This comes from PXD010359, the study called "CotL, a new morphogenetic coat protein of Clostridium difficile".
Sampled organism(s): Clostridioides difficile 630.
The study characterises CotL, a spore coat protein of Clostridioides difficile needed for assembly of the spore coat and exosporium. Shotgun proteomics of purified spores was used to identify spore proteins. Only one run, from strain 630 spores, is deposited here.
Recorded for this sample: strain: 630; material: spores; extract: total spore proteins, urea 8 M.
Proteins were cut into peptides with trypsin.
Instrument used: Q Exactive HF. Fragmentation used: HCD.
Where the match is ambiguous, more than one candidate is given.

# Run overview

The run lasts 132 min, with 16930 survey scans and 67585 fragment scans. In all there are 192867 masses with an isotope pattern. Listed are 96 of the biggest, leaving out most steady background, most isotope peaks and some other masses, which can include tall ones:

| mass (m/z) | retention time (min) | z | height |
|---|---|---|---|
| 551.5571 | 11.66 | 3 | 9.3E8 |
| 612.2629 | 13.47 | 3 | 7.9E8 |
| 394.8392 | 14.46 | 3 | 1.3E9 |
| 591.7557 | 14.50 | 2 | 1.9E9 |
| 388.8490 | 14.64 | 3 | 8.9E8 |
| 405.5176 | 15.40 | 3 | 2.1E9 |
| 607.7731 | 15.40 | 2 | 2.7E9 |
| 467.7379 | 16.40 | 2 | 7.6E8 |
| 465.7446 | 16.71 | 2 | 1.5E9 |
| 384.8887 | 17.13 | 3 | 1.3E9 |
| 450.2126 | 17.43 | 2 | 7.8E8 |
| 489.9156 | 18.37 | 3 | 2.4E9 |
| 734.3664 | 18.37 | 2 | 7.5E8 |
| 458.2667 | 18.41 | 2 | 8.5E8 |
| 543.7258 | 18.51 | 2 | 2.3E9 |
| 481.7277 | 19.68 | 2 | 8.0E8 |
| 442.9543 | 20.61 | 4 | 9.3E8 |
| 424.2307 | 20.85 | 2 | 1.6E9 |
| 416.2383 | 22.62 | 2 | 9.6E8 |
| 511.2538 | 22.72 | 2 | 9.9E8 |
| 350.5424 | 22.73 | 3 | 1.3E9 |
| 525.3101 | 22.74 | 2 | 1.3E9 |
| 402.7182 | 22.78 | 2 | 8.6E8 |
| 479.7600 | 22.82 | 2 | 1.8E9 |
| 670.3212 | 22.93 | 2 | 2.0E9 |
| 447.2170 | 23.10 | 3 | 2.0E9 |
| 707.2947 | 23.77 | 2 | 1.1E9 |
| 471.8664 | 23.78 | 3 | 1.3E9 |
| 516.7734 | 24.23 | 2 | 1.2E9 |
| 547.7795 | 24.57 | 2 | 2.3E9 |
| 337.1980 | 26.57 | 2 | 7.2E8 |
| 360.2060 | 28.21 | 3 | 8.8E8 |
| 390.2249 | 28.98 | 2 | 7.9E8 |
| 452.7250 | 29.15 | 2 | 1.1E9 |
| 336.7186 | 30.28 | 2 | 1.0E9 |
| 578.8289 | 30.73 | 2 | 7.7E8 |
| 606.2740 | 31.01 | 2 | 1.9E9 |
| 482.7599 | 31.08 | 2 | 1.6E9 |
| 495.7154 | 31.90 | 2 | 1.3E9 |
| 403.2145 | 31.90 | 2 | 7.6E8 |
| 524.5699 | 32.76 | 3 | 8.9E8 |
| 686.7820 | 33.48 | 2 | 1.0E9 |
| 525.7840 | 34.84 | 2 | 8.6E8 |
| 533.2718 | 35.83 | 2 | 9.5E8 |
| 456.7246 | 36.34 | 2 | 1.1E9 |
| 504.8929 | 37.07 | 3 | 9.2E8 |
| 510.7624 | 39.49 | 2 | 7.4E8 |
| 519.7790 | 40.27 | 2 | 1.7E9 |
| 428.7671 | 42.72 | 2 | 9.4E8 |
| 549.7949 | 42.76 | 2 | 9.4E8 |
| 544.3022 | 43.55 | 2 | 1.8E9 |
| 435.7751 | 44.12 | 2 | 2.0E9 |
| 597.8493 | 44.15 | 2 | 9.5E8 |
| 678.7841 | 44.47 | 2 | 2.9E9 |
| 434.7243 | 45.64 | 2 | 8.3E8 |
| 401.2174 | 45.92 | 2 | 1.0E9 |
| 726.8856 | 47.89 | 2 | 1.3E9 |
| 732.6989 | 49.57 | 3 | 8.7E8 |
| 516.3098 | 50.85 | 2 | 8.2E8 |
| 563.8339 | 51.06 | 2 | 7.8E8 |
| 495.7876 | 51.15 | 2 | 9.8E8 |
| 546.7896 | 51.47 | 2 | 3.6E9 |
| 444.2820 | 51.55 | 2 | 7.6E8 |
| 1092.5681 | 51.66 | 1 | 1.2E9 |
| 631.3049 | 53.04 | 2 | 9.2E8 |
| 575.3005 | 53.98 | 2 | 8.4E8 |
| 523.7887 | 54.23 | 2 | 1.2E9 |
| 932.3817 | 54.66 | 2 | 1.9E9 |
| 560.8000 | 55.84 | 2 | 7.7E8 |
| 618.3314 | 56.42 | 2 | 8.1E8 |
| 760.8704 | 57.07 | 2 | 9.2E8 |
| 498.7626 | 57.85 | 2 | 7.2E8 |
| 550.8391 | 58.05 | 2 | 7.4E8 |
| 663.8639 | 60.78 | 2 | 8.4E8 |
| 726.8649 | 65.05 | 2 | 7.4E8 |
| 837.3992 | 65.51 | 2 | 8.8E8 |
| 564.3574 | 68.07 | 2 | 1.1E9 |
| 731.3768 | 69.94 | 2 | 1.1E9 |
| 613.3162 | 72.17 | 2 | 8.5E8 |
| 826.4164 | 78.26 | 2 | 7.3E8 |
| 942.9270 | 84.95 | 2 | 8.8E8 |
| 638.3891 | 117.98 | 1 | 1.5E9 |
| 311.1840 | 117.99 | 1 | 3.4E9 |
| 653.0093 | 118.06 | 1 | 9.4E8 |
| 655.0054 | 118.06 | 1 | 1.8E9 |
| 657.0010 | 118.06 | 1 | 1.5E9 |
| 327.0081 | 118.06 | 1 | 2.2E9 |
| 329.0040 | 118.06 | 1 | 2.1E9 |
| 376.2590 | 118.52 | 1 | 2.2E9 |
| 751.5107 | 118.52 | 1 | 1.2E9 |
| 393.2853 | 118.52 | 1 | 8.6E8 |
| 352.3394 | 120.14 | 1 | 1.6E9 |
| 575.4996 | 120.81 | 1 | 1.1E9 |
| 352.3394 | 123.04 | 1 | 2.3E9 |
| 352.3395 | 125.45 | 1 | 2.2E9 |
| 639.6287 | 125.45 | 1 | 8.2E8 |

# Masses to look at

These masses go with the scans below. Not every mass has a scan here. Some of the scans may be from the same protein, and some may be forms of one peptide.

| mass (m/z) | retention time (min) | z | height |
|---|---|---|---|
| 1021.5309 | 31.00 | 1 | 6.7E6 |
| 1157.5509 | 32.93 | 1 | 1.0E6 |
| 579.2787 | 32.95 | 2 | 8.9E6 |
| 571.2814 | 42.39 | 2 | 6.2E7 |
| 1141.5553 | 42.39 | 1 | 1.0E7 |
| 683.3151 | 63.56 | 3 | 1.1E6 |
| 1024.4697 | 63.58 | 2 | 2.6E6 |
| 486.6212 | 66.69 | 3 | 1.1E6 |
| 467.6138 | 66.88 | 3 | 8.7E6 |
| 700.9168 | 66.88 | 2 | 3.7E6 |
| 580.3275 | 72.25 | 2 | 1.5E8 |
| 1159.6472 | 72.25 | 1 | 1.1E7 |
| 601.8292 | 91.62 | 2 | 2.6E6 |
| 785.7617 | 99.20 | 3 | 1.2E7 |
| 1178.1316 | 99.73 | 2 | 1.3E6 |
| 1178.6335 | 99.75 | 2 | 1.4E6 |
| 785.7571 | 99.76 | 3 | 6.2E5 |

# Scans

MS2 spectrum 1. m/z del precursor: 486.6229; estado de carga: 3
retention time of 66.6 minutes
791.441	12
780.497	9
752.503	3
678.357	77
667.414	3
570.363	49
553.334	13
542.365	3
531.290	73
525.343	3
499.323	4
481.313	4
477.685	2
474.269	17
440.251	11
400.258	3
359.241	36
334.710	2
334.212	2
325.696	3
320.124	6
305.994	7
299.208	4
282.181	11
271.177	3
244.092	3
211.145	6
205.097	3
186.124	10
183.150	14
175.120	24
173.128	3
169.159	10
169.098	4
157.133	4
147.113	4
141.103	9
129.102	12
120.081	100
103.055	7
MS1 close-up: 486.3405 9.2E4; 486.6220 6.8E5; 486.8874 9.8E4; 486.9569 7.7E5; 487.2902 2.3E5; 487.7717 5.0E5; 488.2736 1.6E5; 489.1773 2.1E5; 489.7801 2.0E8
Fragment annotation: 175.120 -> y1 +R | 359.241 -> y3 +AI | 474.269 -> y4 +D | 531.290 -> y5 +G | 678.357 -> y6 +F | 791.441 -> y7 +L | 299.208 -> b2 +[Carbamidomethyl]-IK | 400.258 -> b3 +T | 499.323 -> b4 +V | 570.363 -> b5 +A | 667.414 -> b6 +P | 334.212 -> b6²⁺ | 780.497 -> b7 +L | 271.177 -> y2-NH3 | 282.181 -> b2-NH3 | 141.103 -> b2-H2O²⁺ | 481.313 -> b4-H2O | 553.334 -> b5-NH3 | 325.696 -> b6-NH3²⁺ | 542.365 -> a5 | 752.503 -> a7 | 169.098 -> internal AP | 183.150 -> internal PL-CO | 205.097 -> internal FG | 211.145 -> internal PL | 244.092 -> internal GDA | 320.124 -> internal FGD | 120.081 -> imm F
Putative peptide: [Carbamidomethyl]-IKTVAPLFGDAIR, about even or IK[Carbamidomethyl]TVAPLFGDAIR, less likely
The peaks do not settle the modification site.
Source protein: Ribose-phosphate pyrophosphokinase (prs, Q181B3), if the peptide is right

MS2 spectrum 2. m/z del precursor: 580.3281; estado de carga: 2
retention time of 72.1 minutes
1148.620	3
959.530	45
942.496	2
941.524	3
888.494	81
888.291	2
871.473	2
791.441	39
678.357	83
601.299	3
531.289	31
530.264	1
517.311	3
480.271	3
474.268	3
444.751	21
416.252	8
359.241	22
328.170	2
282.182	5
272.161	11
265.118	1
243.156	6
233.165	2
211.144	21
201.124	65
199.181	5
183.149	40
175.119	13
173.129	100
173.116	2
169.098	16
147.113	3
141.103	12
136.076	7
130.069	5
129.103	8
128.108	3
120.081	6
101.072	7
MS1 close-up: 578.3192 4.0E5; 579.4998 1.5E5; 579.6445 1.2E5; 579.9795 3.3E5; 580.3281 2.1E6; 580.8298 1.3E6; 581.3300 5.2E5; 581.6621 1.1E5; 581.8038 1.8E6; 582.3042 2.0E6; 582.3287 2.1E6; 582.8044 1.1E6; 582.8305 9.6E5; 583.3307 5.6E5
Fragment annotation: 175.119 -> y1 +R | 359.241 -> y3 +AI | 474.268 -> y4 +D | 531.289 -> y5 +G | 678.357 -> y6 +F | 791.441 -> y7 +L | 888.494 -> y8 +P | 444.751 -> y8²⁺ | 959.530 -> y9 +A | 480.271 -> y9²⁺ | 201.124 -> b2 +TV | 272.161 -> b3 +A | 871.473 -> y8-NH3 | 941.524 -> y9-H2O | 173.129 -> a2 | 141.103 -> internal AP-CO | 169.098 -> internal AP | 183.149 -> internal PL-CO | 211.144 -> internal PL | 282.182 -> internal APL | 530.264 -> internal PLFGD | 601.299 -> internal PLFGDA | 120.081 -> imm F
Putative peptide: TVAPLFGDAIR, almost certain
Source protein: Ribose-phosphate pyrophosphokinase (prs, Q181B3)

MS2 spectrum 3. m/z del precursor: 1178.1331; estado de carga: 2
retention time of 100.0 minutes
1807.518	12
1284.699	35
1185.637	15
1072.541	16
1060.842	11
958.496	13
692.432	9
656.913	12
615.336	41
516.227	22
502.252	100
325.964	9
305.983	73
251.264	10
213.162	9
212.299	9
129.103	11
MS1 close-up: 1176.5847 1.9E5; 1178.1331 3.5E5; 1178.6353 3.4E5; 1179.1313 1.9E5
Fragment annotation: 502.252 -> y4 | 615.336 -> y5 +L | 1072.541 -> y9 | 1185.637 -> y10 +L | 1284.699 -> y11 +V | 516.227 -> b5 | 129.103 -> y1-H2O
Putative peptide: IAN[Deamidated]SEISELIVLDTIQLPEEK, highly likely
Source protein: Ribose-phosphate pyrophosphokinase (prs, Q181B3)

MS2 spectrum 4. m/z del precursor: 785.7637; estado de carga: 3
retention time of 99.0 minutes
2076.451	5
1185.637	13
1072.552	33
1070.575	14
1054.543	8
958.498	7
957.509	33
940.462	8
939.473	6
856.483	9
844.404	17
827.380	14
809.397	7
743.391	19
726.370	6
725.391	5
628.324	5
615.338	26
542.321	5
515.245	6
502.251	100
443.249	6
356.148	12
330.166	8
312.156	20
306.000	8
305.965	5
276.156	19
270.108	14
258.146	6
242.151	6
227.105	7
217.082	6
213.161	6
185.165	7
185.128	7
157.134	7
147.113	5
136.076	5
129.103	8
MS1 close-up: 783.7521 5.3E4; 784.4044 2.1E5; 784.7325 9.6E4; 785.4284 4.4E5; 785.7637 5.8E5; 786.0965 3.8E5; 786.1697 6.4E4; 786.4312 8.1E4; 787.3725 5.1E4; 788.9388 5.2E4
Fragment annotation: 147.113 -> y1 +K | 276.156 -> y2 +E | 502.251 -> y4 +PE | 615.338 -> y5 +L | 743.391 -> y6 +Q | 856.483 -> y7 +I | 1072.552 -> y9 +DT | 1185.637 -> y10 +L | 185.128 -> b2 +IA | 515.245 -> b5 +NSE | 628.324 -> b6 +I | 844.404 -> b8 +SE | 1070.575 -> b10 +LI | 129.103 -> y1-H2O | 258.146 -> y2-H2O | 725.391 -> y6-H2O | 726.370 -> y6-NH3 | 1054.543 -> y9-H2O | 827.380 -> b8-NH3 | 939.473 -> b9-H2O | 940.462 -> b9-NH3 | 157.134 -> a2 | 185.165 -> internal IV-CO | 213.161 -> internal IV | 217.082 -> internal SE | 242.151 -> internal IQ | 312.156 -> internal SEI-H2O | 330.166 -> internal SEI | 356.148 -> internal PEE | 443.249 -> internal ISEL
Putative peptide: IANSEISELIVLDTIQLPEEK with an M+1 precursor, almost certain
Source protein: Ribose-phosphate pyrophosphokinase (prs, Q181B3)

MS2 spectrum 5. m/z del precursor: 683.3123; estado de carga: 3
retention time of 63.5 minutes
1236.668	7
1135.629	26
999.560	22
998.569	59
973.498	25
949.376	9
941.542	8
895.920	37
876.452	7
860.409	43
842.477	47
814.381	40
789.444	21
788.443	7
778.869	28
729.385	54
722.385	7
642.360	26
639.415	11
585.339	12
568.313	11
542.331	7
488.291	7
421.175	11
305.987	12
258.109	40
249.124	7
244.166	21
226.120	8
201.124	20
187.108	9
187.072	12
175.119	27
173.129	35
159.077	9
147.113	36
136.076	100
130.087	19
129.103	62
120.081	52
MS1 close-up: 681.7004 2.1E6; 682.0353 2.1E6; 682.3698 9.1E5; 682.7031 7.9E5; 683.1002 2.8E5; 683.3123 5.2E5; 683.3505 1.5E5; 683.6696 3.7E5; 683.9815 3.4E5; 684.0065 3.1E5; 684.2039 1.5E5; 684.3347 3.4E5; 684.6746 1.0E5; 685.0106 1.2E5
Fragment annotation: 175.119 -> y1 +R | 488.291 -> y4 +AIE | 585.339 -> y5 +P | 642.360 -> y6 +G | 729.385 -> y7 +S | 842.477 -> y8 +L | 941.542 -> y9 +V | 998.569 -> y10 +G | 1135.629 -> y11 +H | 568.313 -> y11²⁺ | 1236.668 -> y12 +T | 778.869 -> y14²⁺ +C[Carbamidomethyl]C[Carbamidomethyl] | 814.381 -> y15²⁺ +A | 895.920 -> y16²⁺ +Y | 258.109 -> b2 +[Carbamyl]-DV | 421.175 -> b3 +Y | 173.129 -> internal LS-CO | 201.124 -> internal LS | 226.120 -> internal GPA | 136.076 -> imm Y
Putative peptide: [Carbamyl]-DVYAC[Carbamidomethyl]C[Carbamidomethyl]THGVLSGPAIER, more likely than not
Source protein: Ribose-phosphate pyrophosphokinase (prs, Q181B3), if the peptide is right

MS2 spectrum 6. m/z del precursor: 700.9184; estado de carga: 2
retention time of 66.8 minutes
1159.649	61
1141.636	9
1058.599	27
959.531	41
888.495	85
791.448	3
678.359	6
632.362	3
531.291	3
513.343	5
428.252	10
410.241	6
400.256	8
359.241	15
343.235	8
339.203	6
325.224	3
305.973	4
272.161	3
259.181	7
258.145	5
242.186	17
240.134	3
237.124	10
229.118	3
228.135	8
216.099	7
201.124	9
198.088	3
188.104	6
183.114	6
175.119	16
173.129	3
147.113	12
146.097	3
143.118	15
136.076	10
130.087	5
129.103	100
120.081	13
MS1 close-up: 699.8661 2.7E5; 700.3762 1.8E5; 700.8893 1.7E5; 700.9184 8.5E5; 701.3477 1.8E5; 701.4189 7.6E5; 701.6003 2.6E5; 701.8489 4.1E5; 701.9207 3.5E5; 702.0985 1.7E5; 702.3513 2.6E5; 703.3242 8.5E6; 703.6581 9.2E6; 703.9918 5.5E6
Relative to scan 2, this peptide measures about 241.18 Da heavier. The peaks in common include that scan's y1, y3, y5, y6, y7, y8 and y9. Shifted by that mass: scan 2's b3 to 513.343 (b5 here).
Fragment annotation: 175.119 -> y1 +R | 359.241 -> y3 +AI | 531.291 -> y5 +GD | 678.359 -> y6 +F | 791.448 -> y7 +L | 888.495 -> y8 +P | 959.531 -> y9 +A | 1058.599 -> y10 +V | 1159.649 -> y11 +T | 242.186 -> b2 +IK | 343.235 -> b3 +T | 513.343 -> b5 +VA | 1141.636 -> y11-H2O | 325.224 -> b3-H2O | 173.129 -> internal TV-CO | 183.114 -> internal TV-H2O | 201.124 -> internal TV | 272.161 -> internal TVA | 400.256 -> internal KTVA | 120.081 -> imm F
Putative peptide: IKTVAPLFGDAIR, almost certain
Source protein: Ribose-phosphate pyrophosphokinase (prs, Q181B3)

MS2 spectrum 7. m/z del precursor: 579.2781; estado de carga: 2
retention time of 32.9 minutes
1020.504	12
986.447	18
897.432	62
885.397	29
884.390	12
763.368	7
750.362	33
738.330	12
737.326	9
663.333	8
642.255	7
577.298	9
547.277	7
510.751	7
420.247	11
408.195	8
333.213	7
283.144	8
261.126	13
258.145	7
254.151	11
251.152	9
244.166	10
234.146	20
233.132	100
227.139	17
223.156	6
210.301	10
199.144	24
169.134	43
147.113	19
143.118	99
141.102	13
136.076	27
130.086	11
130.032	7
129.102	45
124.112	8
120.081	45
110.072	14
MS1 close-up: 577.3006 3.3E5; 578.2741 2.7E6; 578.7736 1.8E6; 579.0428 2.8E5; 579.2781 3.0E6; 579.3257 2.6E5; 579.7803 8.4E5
Fragment annotation: 147.113 -> y1 +K | 234.146 -> y2 +S | 333.213 -> y3 +V | 420.247 -> y4 +S | 663.333 -> y6 +NE | 750.362 -> y7 +S | 897.432 -> y8 +F | 261.126 -> b2 +M[Oxidation]I | 408.195 -> b3 +F | 129.102 -> y1-H2O | 130.086 -> y1-NH3 | 233.132 -> a2 | 547.277 -> p-CH4SO²⁺ | 120.081 -> imm F
Putative peptide: M[Oxidation]IFSNESVSK, almost certain
Source protein: Ribose-phosphate pyrophosphokinase (prs, Q181B3)

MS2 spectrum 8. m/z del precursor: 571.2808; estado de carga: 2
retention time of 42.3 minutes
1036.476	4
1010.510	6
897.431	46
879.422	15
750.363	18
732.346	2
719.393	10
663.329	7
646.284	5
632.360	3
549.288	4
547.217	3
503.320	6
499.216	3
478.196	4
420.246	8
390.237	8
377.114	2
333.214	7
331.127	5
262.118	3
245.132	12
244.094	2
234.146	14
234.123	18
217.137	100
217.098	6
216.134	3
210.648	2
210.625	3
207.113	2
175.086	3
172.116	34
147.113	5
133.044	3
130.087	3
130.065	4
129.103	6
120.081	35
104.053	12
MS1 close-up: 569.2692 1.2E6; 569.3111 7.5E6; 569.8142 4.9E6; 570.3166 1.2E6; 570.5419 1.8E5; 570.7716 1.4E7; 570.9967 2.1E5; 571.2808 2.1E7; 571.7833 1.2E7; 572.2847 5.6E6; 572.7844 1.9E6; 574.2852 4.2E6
Against scan 7, the neutral mass is about 15.99 Da lighter. Shared peaks include scan 7's y1, y2, y3, y4, y6, y7 and y8. Moved by the same mass: that scan's b2 to 245.132.
Fragment annotation: 147.113 -> y1 +K | 234.146 -> y2 +S | 333.214 -> y3 +V | 420.246 -> y4 +S | 549.288 -> y5 +E | 663.329 -> y6 +N | 750.363 -> y7 +S | 897.431 -> y8 +F | 1010.510 -> y9 +I | 245.132 -> b2 +MI | 129.103 -> y1-H2O | 130.087 -> y1-NH3 | 216.134 -> y2-H2O | 732.346 -> y7-H2O | 879.422 -> y8-H2O | 217.137 -> a2 | 244.094 -> internal NE | 331.127 -> internal SNE | 478.196 -> internal FSNE | 104.053 -> imm M | 120.081 -> imm F
Putative peptide: MIFSNESVSK, almost certain
Source protein: Ribose-phosphate pyrophosphokinase (prs, Q181B3)

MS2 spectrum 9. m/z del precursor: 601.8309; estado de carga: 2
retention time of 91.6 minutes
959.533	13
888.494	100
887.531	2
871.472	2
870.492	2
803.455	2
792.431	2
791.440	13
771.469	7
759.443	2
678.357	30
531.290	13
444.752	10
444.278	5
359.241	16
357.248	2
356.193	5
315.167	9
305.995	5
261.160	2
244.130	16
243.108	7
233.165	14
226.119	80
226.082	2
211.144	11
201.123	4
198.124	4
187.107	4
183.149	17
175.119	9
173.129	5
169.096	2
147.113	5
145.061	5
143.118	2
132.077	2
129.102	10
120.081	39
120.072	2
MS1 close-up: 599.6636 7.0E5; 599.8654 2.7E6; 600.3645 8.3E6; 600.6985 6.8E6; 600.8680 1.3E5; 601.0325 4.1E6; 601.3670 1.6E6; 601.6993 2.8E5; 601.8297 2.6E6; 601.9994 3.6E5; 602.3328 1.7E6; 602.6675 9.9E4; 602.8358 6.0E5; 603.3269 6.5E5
Compared with scan 2, this peptide measures about 43.01 Da heavier. Shared peaks include scan 2's y1, y3, y5, y6, y7, y8, y8²⁺ and y9. Moved by the same mass: scan 2's b2 to 244.130, b3 to 315.167.
Fragment annotation: 175.119 -> y1 +R | 359.241 -> y3 +AI | 531.290 -> y5 +GD | 678.357 -> y6 +F | 791.440 -> y7 +L | 888.494 -> y8 +P | 444.752 -> y8²⁺ | 959.533 -> y9 +A | 145.061 -> b1 +[Carbamyl]-T | 244.130 -> b2 +V | 315.167 -> b3 +A | 870.492 -> y8-H2O | 871.472 -> y8-NH3 | 226.119 -> b2-H2O | 169.096 -> internal AP | 183.149 -> internal PL-CO | 211.144 -> internal PL | 233.165 -> internal LF-CO | 261.160 -> internal LF | 120.081 -> imm F
Putative peptide: [Carbamyl]-TVAPLFGDAIR, highly likely
Source protein: Ribose-phosphate pyrophosphokinase (prs, Q181B3)

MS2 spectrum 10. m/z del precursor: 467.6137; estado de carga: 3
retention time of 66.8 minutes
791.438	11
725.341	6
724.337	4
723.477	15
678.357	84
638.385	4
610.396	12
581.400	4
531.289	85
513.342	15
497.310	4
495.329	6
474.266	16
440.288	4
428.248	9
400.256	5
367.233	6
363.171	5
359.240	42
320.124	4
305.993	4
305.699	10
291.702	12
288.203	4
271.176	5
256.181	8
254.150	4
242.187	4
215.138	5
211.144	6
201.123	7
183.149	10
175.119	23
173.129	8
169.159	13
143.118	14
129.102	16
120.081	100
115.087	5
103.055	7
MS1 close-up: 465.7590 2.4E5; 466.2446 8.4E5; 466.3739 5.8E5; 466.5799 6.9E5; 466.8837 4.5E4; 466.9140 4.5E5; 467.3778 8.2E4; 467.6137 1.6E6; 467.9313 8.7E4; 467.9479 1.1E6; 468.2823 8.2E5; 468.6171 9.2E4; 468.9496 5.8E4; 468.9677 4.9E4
Same neutral mass as scan 6, in a different charge state and at about the same time. The peaks in common include scan 6's b2, b5, y1, y3, y5, y6 and y7.
Fragment annotation: 175.119 -> y1 +R | 288.203 -> y2 +I | 359.240 -> y3 +A | 474.266 -> y4 +D | 531.289 -> y5 +G | 678.357 -> y6 +F | 791.438 -> y7 +L | 242.187 -> b2 +IK | 513.342 -> b5 +TVA | 610.396 -> b6 +P | 305.699 -> b6²⁺ | 723.477 -> b7 +L | 271.176 -> y2-NH3 | 495.329 -> b5-H2O | 173.129 -> internal TV-CO | 183.149 -> internal PL-CO | 201.123 -> internal TV | 211.144 -> internal PL | 320.124 -> internal FGD | 400.256 -> internal KTVA | 120.081 -> imm F
Putative peptide: IKTVAPLFGDAIR, almost certain
Source protein: Ribose-phosphate pyrophosphokinase (prs, Q181B3)

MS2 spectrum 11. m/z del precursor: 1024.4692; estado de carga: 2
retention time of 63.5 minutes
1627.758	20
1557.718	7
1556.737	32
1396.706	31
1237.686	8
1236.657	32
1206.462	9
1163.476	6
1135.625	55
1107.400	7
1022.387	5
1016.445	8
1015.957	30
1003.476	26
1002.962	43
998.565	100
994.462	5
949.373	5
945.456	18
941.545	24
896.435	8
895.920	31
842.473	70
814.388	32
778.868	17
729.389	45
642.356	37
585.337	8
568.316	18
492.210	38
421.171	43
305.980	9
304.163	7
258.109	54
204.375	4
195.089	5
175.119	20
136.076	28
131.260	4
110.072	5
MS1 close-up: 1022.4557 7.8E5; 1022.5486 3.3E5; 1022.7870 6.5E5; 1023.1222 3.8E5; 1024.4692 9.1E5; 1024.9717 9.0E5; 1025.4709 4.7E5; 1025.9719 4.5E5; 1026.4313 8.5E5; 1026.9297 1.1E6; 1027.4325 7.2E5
Fragment annotation: 175.119 -> y1 +R | 304.163 -> y2 +E | 585.337 -> y5 +PAI | 642.356 -> y6 +G | 729.389 -> y7 +S | 842.473 -> y8 +L | 941.545 -> y9 +V | 998.565 -> y10 +G | 1135.625 -> y11 +H | 568.316 -> y11²⁺ | 1396.706 -> y13 +C[Carbamidomethyl]T | 1556.737 -> y14 +C[Carbamidomethyl] | 778.868 -> y14²⁺ | 1627.758 -> y15 +A | 814.388 -> y15²⁺ | 895.920 -> y16²⁺ +Y | 945.456 -> y17²⁺ +V | 258.109 -> b2 +[Carbamyl]-DV | 421.171 -> b3 +Y | 492.210 -> b4 +A | 1107.400 -> b9 | 1206.462 -> b10 +V | 1015.957 -> p-NH3²⁺ | 195.089 -> internal HG | 110.072 -> imm H | 136.076 -> imm Y
Putative peptide: [Carbamyl]-DVYAC[Carbamidomethyl]C[Carbamidomethyl]THGVLSGPAIER, highly likely
Source protein: Ribose-phosphate pyrophosphokinase (prs, Q181B3)

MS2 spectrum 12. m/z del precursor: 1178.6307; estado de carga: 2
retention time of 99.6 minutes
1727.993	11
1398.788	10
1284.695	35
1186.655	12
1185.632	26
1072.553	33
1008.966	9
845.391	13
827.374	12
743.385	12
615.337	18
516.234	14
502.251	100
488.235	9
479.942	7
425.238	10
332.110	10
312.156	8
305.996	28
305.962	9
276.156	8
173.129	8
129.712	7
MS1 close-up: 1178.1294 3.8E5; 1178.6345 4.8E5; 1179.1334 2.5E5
Fragment annotation: 276.156 -> y2 +EK | 502.251 -> y4 +PE | 615.337 -> y5 +L | 743.385 -> y6 +Q | 1072.553 -> y9 +DTI | 1185.632 -> y10 +L | 1284.695 -> y11 +V | 516.234 -> b5 | 845.391 -> b8 +ISE | 827.374 -> b8-H2O | 488.235 -> a5 | 332.110 -> internal N[Deamidated]SE
Putative peptide: IAN[Deamidated]SEISELIVLDTIQLPEEK with an M+1 precursor, highly likely
Source protein: Ribose-phosphate pyrophosphokinase (prs, Q181B3)

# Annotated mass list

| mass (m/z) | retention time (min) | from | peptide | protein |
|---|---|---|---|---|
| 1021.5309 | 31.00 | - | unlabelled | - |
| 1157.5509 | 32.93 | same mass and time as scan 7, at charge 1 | M[Oxidation]IFSNESVSK | prs |
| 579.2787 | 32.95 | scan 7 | M[Oxidation]IFSNESVSK | prs |
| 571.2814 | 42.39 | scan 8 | MIFSNESVSK | prs |
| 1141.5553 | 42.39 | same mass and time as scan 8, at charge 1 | MIFSNESVSK | prs |
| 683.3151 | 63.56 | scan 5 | [Carbamyl]-DVYAC[Carbamidomethyl]C[Carbamidomethyl]THGVLSGPAIER (uncertain) | prs, if the peptide is right |
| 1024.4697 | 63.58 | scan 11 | [Carbamyl]-DVYAC[Carbamidomethyl]C[Carbamidomethyl]THGVLSGPAIER | prs |
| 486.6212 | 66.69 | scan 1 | [Carbamidomethyl]-IKTVAPLFGDAIR (only a guess) | prs, if the peptide is right |
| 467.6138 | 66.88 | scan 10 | IKTVAPLFGDAIR | prs |
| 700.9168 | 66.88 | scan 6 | IKTVAPLFGDAIR | prs |
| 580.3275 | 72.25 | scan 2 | TVAPLFGDAIR | prs |
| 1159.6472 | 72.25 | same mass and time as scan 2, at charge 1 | TVAPLFGDAIR | prs |
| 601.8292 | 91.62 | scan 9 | [Carbamyl]-TVAPLFGDAIR | prs |
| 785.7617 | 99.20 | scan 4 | IANSEISELIVLDTIQLPEEK with an M+1 precursor | prs |
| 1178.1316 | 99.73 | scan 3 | IAN[Deamidated]SEISELIVLDTIQLPEEK | prs |
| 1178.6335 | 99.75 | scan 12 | IAN[Deamidated]SEISELIVLDTIQLPEEK with an M+1 precursor | prs |
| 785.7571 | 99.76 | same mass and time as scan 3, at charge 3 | IAN[Deamidated]SEISELIVLDTIQLPEEK | prs |

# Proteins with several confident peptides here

- Scans 2, 3, 4, 6, 7, 8, 9, 10, 11 and 12: 5 peptides of Ribose-phosphate pyrophosphokinase (prs, Q181B3). These scans cover residues 247-285 and 292-314 of its 316 residues. Scans 1 and 5 may belong here too.